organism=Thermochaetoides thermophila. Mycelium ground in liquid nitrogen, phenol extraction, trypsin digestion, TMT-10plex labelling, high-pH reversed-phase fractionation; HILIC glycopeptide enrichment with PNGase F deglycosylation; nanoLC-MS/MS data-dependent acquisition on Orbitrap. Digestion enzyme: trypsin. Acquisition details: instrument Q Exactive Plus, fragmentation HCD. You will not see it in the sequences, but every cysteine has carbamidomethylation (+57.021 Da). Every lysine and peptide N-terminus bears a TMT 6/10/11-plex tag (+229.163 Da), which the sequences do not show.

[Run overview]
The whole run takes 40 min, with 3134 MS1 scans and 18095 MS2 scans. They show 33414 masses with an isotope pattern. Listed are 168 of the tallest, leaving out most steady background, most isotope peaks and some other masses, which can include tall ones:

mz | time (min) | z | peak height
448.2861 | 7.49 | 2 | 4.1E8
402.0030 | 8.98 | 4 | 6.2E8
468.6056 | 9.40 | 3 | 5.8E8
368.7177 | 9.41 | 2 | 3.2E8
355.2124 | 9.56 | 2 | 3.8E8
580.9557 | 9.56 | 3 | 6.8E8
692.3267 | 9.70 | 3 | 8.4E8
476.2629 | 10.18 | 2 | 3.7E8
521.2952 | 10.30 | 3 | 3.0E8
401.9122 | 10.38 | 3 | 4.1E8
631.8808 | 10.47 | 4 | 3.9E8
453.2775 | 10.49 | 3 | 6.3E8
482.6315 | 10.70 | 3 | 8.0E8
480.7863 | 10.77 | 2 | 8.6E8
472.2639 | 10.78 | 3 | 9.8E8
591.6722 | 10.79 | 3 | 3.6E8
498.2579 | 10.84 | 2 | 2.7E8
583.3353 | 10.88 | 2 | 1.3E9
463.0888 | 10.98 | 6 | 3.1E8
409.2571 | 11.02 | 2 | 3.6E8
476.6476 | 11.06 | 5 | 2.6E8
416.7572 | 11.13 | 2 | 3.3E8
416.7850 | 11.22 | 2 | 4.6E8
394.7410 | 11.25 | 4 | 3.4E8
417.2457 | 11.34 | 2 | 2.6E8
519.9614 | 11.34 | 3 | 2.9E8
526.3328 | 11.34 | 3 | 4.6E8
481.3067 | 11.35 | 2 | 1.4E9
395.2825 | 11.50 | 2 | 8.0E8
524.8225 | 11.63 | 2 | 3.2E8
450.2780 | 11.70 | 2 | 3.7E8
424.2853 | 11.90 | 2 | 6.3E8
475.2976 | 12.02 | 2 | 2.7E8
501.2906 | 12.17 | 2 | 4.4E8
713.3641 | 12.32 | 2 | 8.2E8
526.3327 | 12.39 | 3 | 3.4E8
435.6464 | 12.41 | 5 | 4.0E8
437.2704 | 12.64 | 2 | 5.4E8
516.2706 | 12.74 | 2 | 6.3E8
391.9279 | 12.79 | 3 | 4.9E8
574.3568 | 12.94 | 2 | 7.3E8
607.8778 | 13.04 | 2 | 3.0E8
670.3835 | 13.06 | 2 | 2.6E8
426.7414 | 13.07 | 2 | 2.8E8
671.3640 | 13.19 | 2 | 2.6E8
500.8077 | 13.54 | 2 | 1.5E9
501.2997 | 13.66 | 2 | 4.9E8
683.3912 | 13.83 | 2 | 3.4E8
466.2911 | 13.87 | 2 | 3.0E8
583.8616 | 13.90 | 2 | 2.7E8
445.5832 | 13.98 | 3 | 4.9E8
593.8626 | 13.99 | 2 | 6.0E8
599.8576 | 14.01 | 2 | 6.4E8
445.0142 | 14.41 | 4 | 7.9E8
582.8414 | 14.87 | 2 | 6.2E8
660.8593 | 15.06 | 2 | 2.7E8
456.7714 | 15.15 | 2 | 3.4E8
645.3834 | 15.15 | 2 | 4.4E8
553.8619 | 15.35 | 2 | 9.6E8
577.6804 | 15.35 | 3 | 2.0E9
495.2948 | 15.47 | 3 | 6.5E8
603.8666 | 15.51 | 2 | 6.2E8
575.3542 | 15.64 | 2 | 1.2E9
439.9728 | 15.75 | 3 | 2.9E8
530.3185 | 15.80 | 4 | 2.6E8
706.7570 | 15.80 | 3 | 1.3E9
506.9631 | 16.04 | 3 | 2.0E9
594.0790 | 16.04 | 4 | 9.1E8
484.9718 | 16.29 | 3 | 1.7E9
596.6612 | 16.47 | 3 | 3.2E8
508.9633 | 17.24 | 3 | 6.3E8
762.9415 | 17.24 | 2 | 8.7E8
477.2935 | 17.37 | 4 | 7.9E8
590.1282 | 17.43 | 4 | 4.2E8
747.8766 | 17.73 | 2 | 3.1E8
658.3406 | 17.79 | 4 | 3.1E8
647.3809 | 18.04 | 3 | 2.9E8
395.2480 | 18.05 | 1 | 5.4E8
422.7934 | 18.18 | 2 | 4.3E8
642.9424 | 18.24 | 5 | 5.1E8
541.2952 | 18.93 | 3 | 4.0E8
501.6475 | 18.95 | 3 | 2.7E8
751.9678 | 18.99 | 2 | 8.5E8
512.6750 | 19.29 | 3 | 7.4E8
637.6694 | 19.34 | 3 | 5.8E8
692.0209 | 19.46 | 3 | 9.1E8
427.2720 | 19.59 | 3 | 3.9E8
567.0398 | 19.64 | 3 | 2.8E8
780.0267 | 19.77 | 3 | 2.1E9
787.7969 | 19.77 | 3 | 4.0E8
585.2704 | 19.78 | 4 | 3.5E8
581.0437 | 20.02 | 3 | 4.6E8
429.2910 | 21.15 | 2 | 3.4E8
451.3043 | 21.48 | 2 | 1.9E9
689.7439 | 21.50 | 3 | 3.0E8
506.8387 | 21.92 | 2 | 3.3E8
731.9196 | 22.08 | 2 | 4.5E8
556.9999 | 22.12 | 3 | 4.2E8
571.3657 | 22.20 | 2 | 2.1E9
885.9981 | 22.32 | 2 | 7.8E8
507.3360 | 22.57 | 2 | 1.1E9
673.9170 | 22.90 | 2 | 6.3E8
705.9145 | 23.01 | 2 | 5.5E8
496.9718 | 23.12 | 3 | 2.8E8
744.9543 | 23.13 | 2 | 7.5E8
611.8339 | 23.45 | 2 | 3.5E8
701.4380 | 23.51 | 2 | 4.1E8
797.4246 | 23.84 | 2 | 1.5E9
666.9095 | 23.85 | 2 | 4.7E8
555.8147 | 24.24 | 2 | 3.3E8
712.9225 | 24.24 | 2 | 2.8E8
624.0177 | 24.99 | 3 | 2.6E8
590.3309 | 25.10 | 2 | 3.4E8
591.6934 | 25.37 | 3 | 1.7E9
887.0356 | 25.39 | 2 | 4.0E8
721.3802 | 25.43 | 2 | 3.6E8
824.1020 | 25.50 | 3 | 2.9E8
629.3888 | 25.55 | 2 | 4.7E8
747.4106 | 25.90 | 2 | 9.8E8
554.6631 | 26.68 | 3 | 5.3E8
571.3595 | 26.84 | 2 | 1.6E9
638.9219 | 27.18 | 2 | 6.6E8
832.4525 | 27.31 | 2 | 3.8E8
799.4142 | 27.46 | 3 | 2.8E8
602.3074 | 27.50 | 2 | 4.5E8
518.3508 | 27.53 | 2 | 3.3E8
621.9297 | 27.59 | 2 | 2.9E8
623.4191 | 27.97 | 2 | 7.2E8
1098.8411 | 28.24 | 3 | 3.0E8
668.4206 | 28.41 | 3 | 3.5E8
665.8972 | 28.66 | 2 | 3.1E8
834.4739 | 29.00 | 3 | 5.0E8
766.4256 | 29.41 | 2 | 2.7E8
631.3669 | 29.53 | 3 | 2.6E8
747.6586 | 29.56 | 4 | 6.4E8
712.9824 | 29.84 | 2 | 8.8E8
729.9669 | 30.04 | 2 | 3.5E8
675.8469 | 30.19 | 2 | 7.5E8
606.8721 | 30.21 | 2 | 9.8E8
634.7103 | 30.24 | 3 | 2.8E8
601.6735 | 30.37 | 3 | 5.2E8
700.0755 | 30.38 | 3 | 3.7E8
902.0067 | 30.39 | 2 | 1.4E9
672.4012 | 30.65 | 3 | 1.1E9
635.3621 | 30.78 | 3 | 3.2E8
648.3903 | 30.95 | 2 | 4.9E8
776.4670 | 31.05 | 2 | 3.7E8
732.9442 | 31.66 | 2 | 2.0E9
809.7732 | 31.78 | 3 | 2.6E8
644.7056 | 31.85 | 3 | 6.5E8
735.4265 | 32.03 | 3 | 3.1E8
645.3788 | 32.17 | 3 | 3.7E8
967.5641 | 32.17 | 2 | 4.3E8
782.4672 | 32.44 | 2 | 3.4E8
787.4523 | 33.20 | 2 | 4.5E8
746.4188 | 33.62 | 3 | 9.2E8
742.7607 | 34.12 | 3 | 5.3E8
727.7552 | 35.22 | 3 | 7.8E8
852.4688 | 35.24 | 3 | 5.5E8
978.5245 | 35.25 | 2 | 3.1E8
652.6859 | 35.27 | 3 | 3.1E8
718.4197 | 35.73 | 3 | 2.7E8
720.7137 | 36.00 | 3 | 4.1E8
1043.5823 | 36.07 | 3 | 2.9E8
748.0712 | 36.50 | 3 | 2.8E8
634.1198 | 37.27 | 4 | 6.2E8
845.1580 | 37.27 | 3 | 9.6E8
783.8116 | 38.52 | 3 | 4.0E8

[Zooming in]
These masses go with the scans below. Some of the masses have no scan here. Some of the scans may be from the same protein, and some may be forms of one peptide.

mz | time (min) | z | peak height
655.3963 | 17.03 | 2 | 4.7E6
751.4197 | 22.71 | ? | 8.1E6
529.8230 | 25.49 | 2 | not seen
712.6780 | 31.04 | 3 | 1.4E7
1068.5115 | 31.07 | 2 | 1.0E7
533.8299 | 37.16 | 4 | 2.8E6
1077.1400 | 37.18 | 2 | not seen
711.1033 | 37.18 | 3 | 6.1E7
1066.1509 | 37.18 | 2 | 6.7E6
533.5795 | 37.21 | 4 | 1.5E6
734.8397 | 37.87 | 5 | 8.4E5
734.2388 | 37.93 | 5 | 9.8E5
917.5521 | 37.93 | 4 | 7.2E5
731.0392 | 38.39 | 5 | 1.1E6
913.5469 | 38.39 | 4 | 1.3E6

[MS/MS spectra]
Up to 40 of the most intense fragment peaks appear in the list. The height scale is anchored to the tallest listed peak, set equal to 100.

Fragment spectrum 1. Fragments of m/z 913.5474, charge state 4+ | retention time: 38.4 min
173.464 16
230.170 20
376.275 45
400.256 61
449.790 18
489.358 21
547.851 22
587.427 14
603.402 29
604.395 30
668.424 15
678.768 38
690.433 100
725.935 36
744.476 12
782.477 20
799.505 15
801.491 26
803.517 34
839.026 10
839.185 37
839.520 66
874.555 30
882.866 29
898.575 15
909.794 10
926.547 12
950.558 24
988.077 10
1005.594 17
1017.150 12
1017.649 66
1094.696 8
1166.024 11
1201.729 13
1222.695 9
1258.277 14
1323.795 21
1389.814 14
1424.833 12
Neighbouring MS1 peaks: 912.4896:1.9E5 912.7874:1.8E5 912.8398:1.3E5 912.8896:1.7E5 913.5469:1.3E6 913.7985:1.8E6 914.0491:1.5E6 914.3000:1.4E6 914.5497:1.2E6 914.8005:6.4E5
Annotated peaks: {"376.275": "y1", "489.358": "y2", "603.402": "y3", "690.433": "y4", "803.517": "y5", "874.555": "y6", "1005.594": "y7", "988.077": "y14^2", "1222.695": "y18^2", "587.427": "b1", "799.505": "b3", "400.256": "b3^2", "898.575": "b4", "449.790": "b4^2", "1094.696": "b6", "547.851": "b6^2", "604.395": "b7^2", "668.424": "b8^2", "725.935": "b9^2", "782.477": "b10^2", "839.026": "b11^2", "1017.649": "b12^2", "678.768": "b12^3", "1201.729": "b16^2", "801.491": "b16^3", "1258.277": "b17^2", "839.185": "b17^3", "1323.795": "b18^2", "882.866": "b18^3", "926.547": "b19^3", "1424.833": "b20^2", "230.170": "tag ion", "839.520": "b17^3+i"}
Possible sequences: {"KPDVPVLQDLLKPVGDLMMAISNIK": "99%"}
Protein: Adenylyl cyclase-associated protein (CTHT_0034130, G0S645, Chaetomium thermophilum)

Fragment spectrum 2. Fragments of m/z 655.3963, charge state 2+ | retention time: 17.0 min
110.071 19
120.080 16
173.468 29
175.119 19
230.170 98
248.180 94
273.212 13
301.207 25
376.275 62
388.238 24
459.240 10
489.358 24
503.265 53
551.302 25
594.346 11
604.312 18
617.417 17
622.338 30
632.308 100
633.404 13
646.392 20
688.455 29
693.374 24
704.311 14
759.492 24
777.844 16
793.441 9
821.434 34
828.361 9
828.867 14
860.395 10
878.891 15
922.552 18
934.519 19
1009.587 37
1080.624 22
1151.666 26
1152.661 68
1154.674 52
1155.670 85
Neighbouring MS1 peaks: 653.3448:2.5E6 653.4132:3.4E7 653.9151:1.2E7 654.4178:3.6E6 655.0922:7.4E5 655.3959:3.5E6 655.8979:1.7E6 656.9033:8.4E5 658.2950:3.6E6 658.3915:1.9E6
Annotated peaks: {"376.275": "y1", "489.358": "y2", "617.417": "y3", "688.455": "y4", "759.492": "y5", "922.552": "y6", "1009.587": "y7", "301.207": "b1", "388.238": "b2", "551.302": "b3", "622.338": "b4", "693.374": "b5", "821.434": "b6", "934.519": "b7", "273.212": "a1", "594.346": "a4", "793.441": "a6", "646.392": "precursor-H2O^2", "230.170": "tag ion"}
Possible sequences: {"ASYAAQLK": "99%"}
Protein: Putative polyadenylation factor (CTHT_0057470, G0SCJ6, Chaetomium thermophilum)

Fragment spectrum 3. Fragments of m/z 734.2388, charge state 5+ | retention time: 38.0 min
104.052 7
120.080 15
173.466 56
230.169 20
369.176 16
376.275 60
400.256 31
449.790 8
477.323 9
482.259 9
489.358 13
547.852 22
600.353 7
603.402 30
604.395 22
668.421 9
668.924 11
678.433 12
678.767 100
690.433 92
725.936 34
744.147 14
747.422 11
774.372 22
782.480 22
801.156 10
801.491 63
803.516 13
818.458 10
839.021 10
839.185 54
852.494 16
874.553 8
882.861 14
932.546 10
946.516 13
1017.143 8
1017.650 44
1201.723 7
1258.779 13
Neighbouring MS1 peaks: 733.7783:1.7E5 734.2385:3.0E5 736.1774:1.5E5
Against scan 1, this peptide measures about 16.00 Da heavier. The peaks in common include scan 1's b17^3, b18^3, y1, y2, y3, y4, y5 and y6.
Annotated peaks: {"376.275": "y1", "489.358": "y2", "603.402": "y3", "690.433": "y4", "803.516": "y5", "874.553": "y6", "400.256": "b3^2", "449.790": "b4^2", "547.852": "b6^2", "604.395": "b7^2", "668.421": "b8^2", "725.936": "b9^2", "782.480": "b10^2", "839.021": "b11^2", "1017.650": "b12^2", "678.767": "b12^3", "744.147": "b14^3", "1201.723": "b16^2", "801.491": "b16^3", "839.185": "b17^3", "882.861": "b18^3", "369.176": "int. PVGD", "482.259": "int. PVGDL", "104.052": "immonium M", "230.169": "tag ion", "668.924": "b8^2+i"}
Possible sequences: {"KPDVPVLQDLLKPVGDLMM[Oxidation]AISNIK": "55%", "KPDVPVLQDLLKPVGDLM[Oxidation]MAISNIK": "45%"}
Protein: Adenylyl cyclase-associated protein (CTHT_0034130, G0S645, Chaetomium thermophilum)

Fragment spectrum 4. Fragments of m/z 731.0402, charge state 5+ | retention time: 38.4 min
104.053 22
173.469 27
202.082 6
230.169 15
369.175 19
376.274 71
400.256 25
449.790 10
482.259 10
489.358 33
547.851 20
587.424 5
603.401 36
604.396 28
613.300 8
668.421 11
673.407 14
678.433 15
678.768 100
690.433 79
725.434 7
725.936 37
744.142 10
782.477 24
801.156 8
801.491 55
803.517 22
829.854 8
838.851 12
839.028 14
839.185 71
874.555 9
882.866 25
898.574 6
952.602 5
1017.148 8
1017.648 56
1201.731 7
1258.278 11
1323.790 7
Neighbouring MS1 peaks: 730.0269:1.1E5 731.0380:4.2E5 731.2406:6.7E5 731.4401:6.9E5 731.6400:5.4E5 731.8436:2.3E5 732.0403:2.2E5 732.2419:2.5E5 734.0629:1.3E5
The same neutral mass as scan 1, at another charge and at about the same time. Shared peaks include scan 1's b18^2, b18^3, y1, y2, y3, y4, y5 and y6.
Annotated peaks: {"376.274": "y1", "489.358": "y2", "603.401": "y3", "690.433": "y4", "803.517": "y5", "874.555": "y6", "587.424": "b1", "400.256": "b3^2", "898.574": "b4", "449.790": "b4^2", "547.851": "b6^2", "604.396": "b7^2", "668.421": "b8^2", "725.936": "b9^2", "782.477": "b10^2", "1017.648": "b12^2", "678.768": "b12^3", "744.142": "b14^3", "1201.731": "b16^2", "801.491": "b16^3", "1258.278": "b17^2", "839.185": "b17^3", "1323.790": "b18^2", "882.866": "b18^3", "673.407": "y4-NH3", "202.082": "int. SN", "369.175": "int. PVGD", "482.259": "int. PVGDL", "613.300": "int. PVGDLM", "104.053": "immonium M", "230.169": "tag ion"}
Possible sequences: {"KPDVPVLQDLLKPVGDLMMAISNIK": "99%"}
Protein: Adenylyl cyclase-associated protein (CTHT_0034130, G0S645, Chaetomium thermophilum)

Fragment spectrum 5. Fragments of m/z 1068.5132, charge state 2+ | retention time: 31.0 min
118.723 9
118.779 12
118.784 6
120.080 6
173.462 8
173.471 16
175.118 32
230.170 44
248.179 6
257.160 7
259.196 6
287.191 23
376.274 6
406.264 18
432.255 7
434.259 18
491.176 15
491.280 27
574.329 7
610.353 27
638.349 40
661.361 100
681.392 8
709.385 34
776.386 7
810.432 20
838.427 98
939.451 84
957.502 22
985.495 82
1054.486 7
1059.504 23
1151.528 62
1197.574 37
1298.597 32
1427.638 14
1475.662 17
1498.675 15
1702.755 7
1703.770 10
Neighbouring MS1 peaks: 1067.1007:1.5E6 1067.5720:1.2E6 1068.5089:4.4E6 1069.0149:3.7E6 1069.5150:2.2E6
Annotated peaks: {"175.118": "y1", "432.255": "y4", "574.329": "y6", "661.361": "y7", "776.386": "y8", "939.451": "y9", "1054.486": "y10", "1151.528": "y11", "1298.597": "y12", "1427.638": "y13", "1498.675": "y14", "1702.755": "y16", "287.191": "b1", "434.259": "b2", "491.280": "b3", "638.349": "b4", "709.385": "b5", "838.427": "b6", "985.495": "b7", "1197.574": "b9", "1475.662": "b11", "257.160": "y2-NH3", "259.196": "a1", "406.264": "a2", "610.353": "a4", "681.392": "a5", "810.432": "a6", "957.502": "a7", "1059.504": "precursor-H2O^2", "491.176": "int. PDYD", "120.080": "immonium F", "230.170": "tag ion", "1703.770": "y16+i"}
Possible sequences: {"GFGFAEFPDYDSAASAVR": "99%"}
Protein: Putative polyadenylation factor (CTHT_0057470, G0SCJ6, Chaetomium thermophilum)

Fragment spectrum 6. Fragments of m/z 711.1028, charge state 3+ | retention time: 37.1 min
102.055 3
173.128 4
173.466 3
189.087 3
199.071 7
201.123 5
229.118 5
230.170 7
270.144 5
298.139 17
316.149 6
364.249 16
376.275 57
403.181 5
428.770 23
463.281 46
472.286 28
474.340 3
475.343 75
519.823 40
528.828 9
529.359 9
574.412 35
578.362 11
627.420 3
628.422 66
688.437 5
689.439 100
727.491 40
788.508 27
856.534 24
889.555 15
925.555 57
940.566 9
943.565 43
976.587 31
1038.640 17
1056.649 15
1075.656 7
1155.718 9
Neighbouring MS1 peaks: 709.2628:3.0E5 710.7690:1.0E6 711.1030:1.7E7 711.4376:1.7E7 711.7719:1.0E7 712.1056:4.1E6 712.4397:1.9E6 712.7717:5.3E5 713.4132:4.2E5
Annotated peaks: {"376.275": "y1", "475.343": "y2", "574.412": "y3", "689.439": "y4", "788.508": "y5", "889.555": "y6", "976.587": "y7", "1075.656": "y8", "529.359": "b3", "628.422": "b4", "727.491": "b5", "856.534": "b6", "943.565": "b7", "1056.649": "b8", "1155.718": "b9", "925.555": "b7-H2O", "1038.640": "b8-H2O", "173.128": "int. SL-CO", "189.087": "int. ST", "201.123": "int. SL", "229.118": "int. VE", "298.139": "int. VES-H2O", "316.149": "int. VES", "403.181": "int. STVD", "102.055": "immonium E", "230.170": "tag ion"}
Possible sequences: {"VSLVVESLVSTVDVVK": "99%"}
Protein: Adenylyl cyclase-associated protein (CTHT_0034130, G0S645, Chaetomium thermophilum)

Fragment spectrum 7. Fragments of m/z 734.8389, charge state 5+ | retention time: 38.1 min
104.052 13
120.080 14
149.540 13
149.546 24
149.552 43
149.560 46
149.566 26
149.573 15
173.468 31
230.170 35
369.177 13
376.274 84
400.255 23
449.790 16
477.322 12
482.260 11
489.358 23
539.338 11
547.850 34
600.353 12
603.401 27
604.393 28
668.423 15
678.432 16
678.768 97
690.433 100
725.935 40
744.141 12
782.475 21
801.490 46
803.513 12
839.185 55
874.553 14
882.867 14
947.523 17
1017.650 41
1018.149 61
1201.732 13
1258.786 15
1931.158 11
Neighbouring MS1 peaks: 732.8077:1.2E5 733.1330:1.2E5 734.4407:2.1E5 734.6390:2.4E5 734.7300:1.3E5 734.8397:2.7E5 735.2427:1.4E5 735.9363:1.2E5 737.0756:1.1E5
Annotated peaks: {"376.274": "y1", "489.358": "y2", "603.401": "y3", "690.433": "y4", "803.513": "y5", "874.553": "y6", "400.255": "b3^2", "449.790": "b4^2", "547.850": "b6^2", "604.393": "b7^2", "668.423": "b8^2", "725.935": "b9^2", "782.475": "b10^2", "1017.650": "b12^2", "678.768": "b12^3", "744.141": "b14^3", "1201.732": "b16^2", "801.490": "b16^3", "839.185": "b17^3", "882.867": "b18^3", "539.338": "b6-NH3^2", "369.177": "int. PVGD", "482.260": "int. PVGDL", "104.052": "immonium M", "230.170": "tag ion", "1018.149": "b12^2+i"}
Possible sequences: {"KPDVPVLQDLLKPVGDLMM[Oxidation]AISNIK selected as M+3": "55%", "KPDVPVLQDLLKPVGDLM[Oxidation]MAISNIK selected as M+3": "45%"}
Protein: Adenylyl cyclase-associated protein (CTHT_0034130, G0S645, Chaetomium thermophilum)

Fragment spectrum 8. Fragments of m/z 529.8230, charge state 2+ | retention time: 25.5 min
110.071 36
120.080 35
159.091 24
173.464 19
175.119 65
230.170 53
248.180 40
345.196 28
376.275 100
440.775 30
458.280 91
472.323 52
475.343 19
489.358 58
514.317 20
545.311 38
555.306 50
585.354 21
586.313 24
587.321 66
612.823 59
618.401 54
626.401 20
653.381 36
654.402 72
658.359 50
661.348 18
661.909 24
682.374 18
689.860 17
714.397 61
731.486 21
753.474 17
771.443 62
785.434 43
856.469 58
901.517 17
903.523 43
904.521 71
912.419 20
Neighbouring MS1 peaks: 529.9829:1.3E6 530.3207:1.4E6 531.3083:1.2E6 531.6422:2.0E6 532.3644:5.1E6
Annotated peaks: {"175.119": "y1", "472.323": "y4", "587.321": "b3", "658.359": "b4", "771.443": "b5", "230.170": "tag ion"}
Possible sequences: {"ELDALLR": "40%"}
Protein: Probable lysosomal cobalamin transporter (CTHT_0058570, G0SCW1, Chaetomium thermophilum), if the peptide is right

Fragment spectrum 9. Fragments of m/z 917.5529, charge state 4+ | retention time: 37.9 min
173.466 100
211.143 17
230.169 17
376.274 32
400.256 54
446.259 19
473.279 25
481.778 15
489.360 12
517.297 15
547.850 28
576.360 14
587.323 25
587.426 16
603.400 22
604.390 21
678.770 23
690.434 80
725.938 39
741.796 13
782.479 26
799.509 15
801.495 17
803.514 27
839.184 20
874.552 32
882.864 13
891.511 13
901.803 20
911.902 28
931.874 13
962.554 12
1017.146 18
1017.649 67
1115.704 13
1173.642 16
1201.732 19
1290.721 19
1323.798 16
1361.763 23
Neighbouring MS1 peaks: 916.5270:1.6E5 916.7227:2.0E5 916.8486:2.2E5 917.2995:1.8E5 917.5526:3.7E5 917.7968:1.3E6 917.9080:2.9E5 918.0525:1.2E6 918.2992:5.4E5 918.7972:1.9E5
Relative to scan 4, this peptide measures about 16.02 Da heavier. Shared peaks include that scan's b18^2, b18^3, y1, y2, y3, y4, y5 and y6.
Annotated peaks: {"376.274": "y1", "489.360": "y2", "603.400": "y3", "690.434": "y4", "803.514": "y5", "874.552": "y6", "891.511": "y20^3", "587.426": "b1", "799.509": "b3", "400.256": "b3^2", "547.850": "b6^2", "604.390": "b7^2", "725.938": "b9^2", "782.479": "b10^2", "1017.649": "b12^2", "678.770": "b12^3", "1115.704": "b14^2", "1201.732": "b16^2", "801.495": "b16^3", "839.184": "b17^3", "1323.798": "b18^2", "882.864": "b18^3", "931.874": "b19^3", "230.169": "tag ion"}
Possible sequences: {"KPDVPVLQDLLKPVGDLMM[Oxidation]AISNIK": "70%", "KPDVPVLQDLLKPVGDLM[Oxidation]MAISNIK": "20%"}
Protein: Adenylyl cyclase-associated protein (CTHT_0034130, G0S645, Chaetomium thermophilum)

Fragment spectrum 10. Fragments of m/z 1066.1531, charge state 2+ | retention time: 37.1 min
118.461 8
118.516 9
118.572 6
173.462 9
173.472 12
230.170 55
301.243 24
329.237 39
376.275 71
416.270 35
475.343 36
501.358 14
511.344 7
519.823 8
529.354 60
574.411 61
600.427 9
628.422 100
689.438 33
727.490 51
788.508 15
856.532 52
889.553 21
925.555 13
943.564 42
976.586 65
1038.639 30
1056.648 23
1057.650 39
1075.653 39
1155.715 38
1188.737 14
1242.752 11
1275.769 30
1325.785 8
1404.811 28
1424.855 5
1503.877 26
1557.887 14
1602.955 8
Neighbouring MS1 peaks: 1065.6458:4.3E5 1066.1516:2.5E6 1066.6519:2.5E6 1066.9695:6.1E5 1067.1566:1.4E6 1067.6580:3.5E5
The same neutral mass as scan 6, at another charge and at about the same time. Recurring here: scan 6's y1, y2, y3, y4, y5, y6, y7 and y8.
Annotated peaks: {"376.275": "y1", "475.343": "y2", "574.411": "y3", "689.438": "y4", "788.508": "y5", "889.553": "y6", "976.586": "y7", "1075.653": "y8", "1188.737": "y9", "1275.769": "y10", "1404.811": "y11", "1503.877": "y12", "1602.955": "y13", "329.237": "b1", "416.270": "b2", "529.354": "b3", "628.422": "b4", "727.490": "b5", "856.532": "b6", "943.564": "b7", "1056.648": "b8", "1155.715": "b9", "1242.752": "b10", "1557.887": "b13", "511.344": "b3-H2O", "925.555": "b7-H2O", "1038.639": "b8-H2O", "1325.785": "b11-H2O", "1424.855": "b12-H2O", "301.243": "a1", "501.358": "a3", "600.427": "a4", "230.170": "tag ion"}
Possible sequences: {"VSLVVESLVSTVDVVK": "99%"}
Protein: Adenylyl cyclase-associated protein (CTHT_0034130, G0S645, Chaetomium thermophilum)

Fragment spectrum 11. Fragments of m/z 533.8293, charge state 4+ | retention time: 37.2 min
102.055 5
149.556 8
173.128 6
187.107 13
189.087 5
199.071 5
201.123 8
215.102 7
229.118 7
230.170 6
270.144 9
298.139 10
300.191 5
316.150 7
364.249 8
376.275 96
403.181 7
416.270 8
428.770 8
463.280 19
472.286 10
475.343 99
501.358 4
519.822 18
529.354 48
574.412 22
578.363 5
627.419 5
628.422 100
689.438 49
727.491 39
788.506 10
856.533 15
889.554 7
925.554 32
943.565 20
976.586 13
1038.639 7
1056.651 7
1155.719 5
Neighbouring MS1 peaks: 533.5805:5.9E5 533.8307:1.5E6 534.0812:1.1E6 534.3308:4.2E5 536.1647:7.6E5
Annotated peaks: {"376.275": "y1", "475.343": "y2", "574.412": "y3", "689.438": "y4", "788.506": "y5", "889.554": "y6", "976.586": "y7", "416.270": "b2", "529.354": "b3", "628.422": "b4", "727.491": "b5", "856.533": "b6", "943.565": "b7", "1056.651": "b8", "1155.719": "b9", "925.554": "b7-H2O", "1038.639": "b8-H2O", "501.358": "a3", "173.128": "int. SL-CO", "187.107": "int. VS", "189.087": "int. ST", "201.123": "int. SL", "215.102": "int. VD", "229.118": "int. VE", "298.139": "int. VES-H2O", "300.191": "int. SLV", "316.150": "int. VES", "403.181": "int. STVD", "102.055": "immonium E", "230.170": "tag ion"}
Possible sequences: {"VSLVVESLVSTVDVVK selected as M+1": "99%"}
Protein: Adenylyl cyclase-associated protein (CTHT_0034130, G0S645, Chaetomium thermophilum)

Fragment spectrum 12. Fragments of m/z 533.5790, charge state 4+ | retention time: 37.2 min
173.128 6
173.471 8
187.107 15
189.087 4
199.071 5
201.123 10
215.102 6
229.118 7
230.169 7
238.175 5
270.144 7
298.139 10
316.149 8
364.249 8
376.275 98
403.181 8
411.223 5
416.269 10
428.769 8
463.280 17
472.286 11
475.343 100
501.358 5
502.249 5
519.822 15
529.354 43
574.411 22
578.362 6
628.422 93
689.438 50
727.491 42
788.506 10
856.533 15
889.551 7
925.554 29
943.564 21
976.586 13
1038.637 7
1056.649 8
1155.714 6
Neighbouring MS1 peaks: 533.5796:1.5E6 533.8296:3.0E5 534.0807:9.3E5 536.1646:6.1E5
The same neutral mass as scan 6, at another charge and at about the same time. Recurring here: that scan's b9, y1, y2, y3, y4, y5, y6 and y7.
Annotated peaks: {"376.275": "y1", "475.343": "y2", "238.175": "y2^2", "574.411": "y3", "689.438": "y4", "788.506": "y5", "889.551": "y6", "976.586": "y7", "416.269": "b2", "529.354": "b3", "628.422": "b4", "727.491": "b5", "856.533": "b6", "943.564": "b7", "1056.649": "b8", "1155.714": "b9", "925.554": "b7-H2O", "1038.637": "b8-H2O", "501.358": "a3", "173.128": "int. SL-CO", "187.107": "int. VS", "189.087": "int. ST", "201.123": "int. SL", "215.102": "int. VD", "229.118": "int. VE", "298.139": "int. VES-H2O", "316.149": "int. VES", "403.181": "int. STVD", "230.169": "tag ion"}
Possible sequences: {"VSLVVESLVSTVDVVK": "99%"}
Protein: Adenylyl cyclase-associated protein (CTHT_0034130, G0S645, Chaetomium thermophilum)

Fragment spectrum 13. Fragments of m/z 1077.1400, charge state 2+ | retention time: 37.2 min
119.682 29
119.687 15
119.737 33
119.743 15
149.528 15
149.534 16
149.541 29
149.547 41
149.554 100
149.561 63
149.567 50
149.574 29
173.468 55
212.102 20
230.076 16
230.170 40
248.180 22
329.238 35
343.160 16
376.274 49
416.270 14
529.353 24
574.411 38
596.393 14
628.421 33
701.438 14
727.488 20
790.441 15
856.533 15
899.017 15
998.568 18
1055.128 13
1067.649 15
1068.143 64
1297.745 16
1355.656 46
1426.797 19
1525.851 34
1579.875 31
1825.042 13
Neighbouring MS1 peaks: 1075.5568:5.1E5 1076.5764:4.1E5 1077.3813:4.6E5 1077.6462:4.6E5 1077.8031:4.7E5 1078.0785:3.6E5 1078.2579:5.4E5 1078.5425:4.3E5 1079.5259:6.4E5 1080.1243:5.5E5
Against scan 10, the neutral mass is about 21.97 Da heavier. The peaks in common include scan 10's b1, b2, b3, b4, b5, b6, y1 and y3. Shifted by that mass: scan 10's b13 to 1579.875, y7 to 998.568, y10 to 1297.745, y11 to 1426.797, y12 to 1525.851.
Annotated peaks: {"376.274": "y1", "574.411": "y3", "998.568": "y7", "1297.745": "y10", "1426.797": "y11", "1525.851": "y12", "1825.042": "y15", "329.238": "b1", "416.270": "b2", "529.353": "b3", "628.421": "b4", "727.488": "b5", "856.533": "b6", "1579.875": "b13", "1068.143": "precursor-H2O^2", "230.170": "tag ion"}
Possible sequences: {"VSLVVESLVSTVDVVK, carrying a sodium ion in place of a proton (+21.982 Da) at an undetermined site": "90%"}
Protein: Adenylyl cyclase-associated protein (CTHT_0034130, G0S645, Chaetomium thermophilum)

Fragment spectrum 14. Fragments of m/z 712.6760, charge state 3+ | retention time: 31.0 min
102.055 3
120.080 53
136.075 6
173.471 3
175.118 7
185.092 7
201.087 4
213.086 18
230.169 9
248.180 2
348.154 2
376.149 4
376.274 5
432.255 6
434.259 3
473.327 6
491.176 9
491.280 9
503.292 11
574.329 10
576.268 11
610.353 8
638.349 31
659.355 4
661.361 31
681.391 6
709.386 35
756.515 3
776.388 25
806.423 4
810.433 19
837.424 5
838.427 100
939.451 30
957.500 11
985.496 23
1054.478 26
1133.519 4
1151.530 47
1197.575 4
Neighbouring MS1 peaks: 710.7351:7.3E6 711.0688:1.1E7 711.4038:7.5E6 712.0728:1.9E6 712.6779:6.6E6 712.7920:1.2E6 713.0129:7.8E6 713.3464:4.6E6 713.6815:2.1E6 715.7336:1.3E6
Same neutral mass as scan 5, at another charge and at about the same time. The peaks in common include that scan's y1, y4, y6, y7, y8, y9, y10 and y11.
Annotated peaks: {"175.118": "y1", "432.255": "y4", "503.292": "y5", "574.329": "y6", "661.361": "y7", "776.388": "y8", "939.451": "y9", "1054.478": "y10", "1151.530": "y11", "576.268": "y11^2", "434.259": "b2", "491.280": "b3", "638.349": "b4", "709.386": "b5", "838.427": "b6", "985.496": "b7", "1197.575": "b9", "1133.519": "y11-H2O", "610.353": "a4", "681.391": "a5", "810.433": "a6", "957.500": "a7", "185.092": "int. PD-CO", "201.087": "int. AE", "213.086": "int. PD", "348.154": "int. FAE", "376.149": "int. PDY", "491.176": "int. PDYD", "102.055": "immonium E", "120.080": "immonium F", "136.075": "immonium Y", "230.169": "tag ion"}
Possible sequences: {"GFGFAEFPDYDSAASAVR": "99%"}
Protein: Putative polyadenylation factor (CTHT_0057470, G0SCJ6, Chaetomium thermophilum)

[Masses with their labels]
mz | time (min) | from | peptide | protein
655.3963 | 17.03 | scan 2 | ASYAAQLK | Putative polyadenylation factor (G0SCJ6)
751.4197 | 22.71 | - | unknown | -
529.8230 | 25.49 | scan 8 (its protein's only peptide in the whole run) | ELDALLR (only a guess) | Probable lysosomal cobalamin transporter (G0SCW1), if the peptide is right (rests on one peptide)
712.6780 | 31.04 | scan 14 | GFGFAEFPDYDSAASAVR | Putative polyadenylation factor (G0SCJ6)
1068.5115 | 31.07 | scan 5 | GFGFAEFPDYDSAASAVR | Putative polyadenylation factor (G0SCJ6)
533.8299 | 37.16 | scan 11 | VSLVVESLVSTVDVVK selected as M+1 | Adenylyl cyclase-associated protein (G0S645)
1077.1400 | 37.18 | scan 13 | VSLVVESLVSTVDVVK plus a sodium ion in place of a proton (+21.982 Da), site not determined | Adenylyl cyclase-associated protein (G0S645)
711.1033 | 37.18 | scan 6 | VSLVVESLVSTVDVVK | Adenylyl cyclase-associated protein (G0S645)
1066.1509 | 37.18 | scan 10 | VSLVVESLVSTVDVVK | Adenylyl cyclase-associated protein (G0S645)
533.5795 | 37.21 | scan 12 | VSLVVESLVSTVDVVK | Adenylyl cyclase-associated protein (G0S645)
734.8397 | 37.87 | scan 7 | KPDVPVLQDLLKPVGDLMM[Oxidation]AISNIK selected as M+3 (site uncertain) | Adenylyl cyclase-associated protein (G0S645)
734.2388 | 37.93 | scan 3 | KPDVPVLQDLLKPVGDLMM[Oxidation]AISNIK (site uncertain) | Adenylyl cyclase-associated protein (G0S645)
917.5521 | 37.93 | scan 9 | KPDVPVLQDLLKPVGDLMM[Oxidation]AISNIK (site uncertain) | Adenylyl cyclase-associated protein (G0S645)
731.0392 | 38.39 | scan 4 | KPDVPVLQDLLKPVGDLMMAISNIK | Adenylyl cyclase-associated protein (G0S645)
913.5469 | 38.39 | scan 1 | KPDVPVLQDLLKPVGDLMMAISNIK | Adenylyl cyclase-associated protein (G0S645)

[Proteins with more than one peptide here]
- Scans 1, 3, 4, 6, 7, 9, 10, 11, 12 and 13: 2 peptides of Adenylyl cyclase-associated protein (CTHT_0034130, G0S645, Chaetomium thermophilum). These scans cover residues 138-162 and 436-451 of its 540 residues.
- Scans 2, 5 and 14: 2 peptides of Putative polyadenylation factor (CTHT_0057470, G0SCJ6, Chaetomium thermophilum). These scans cover residues 50-67 and 286-293 of its 294 residues.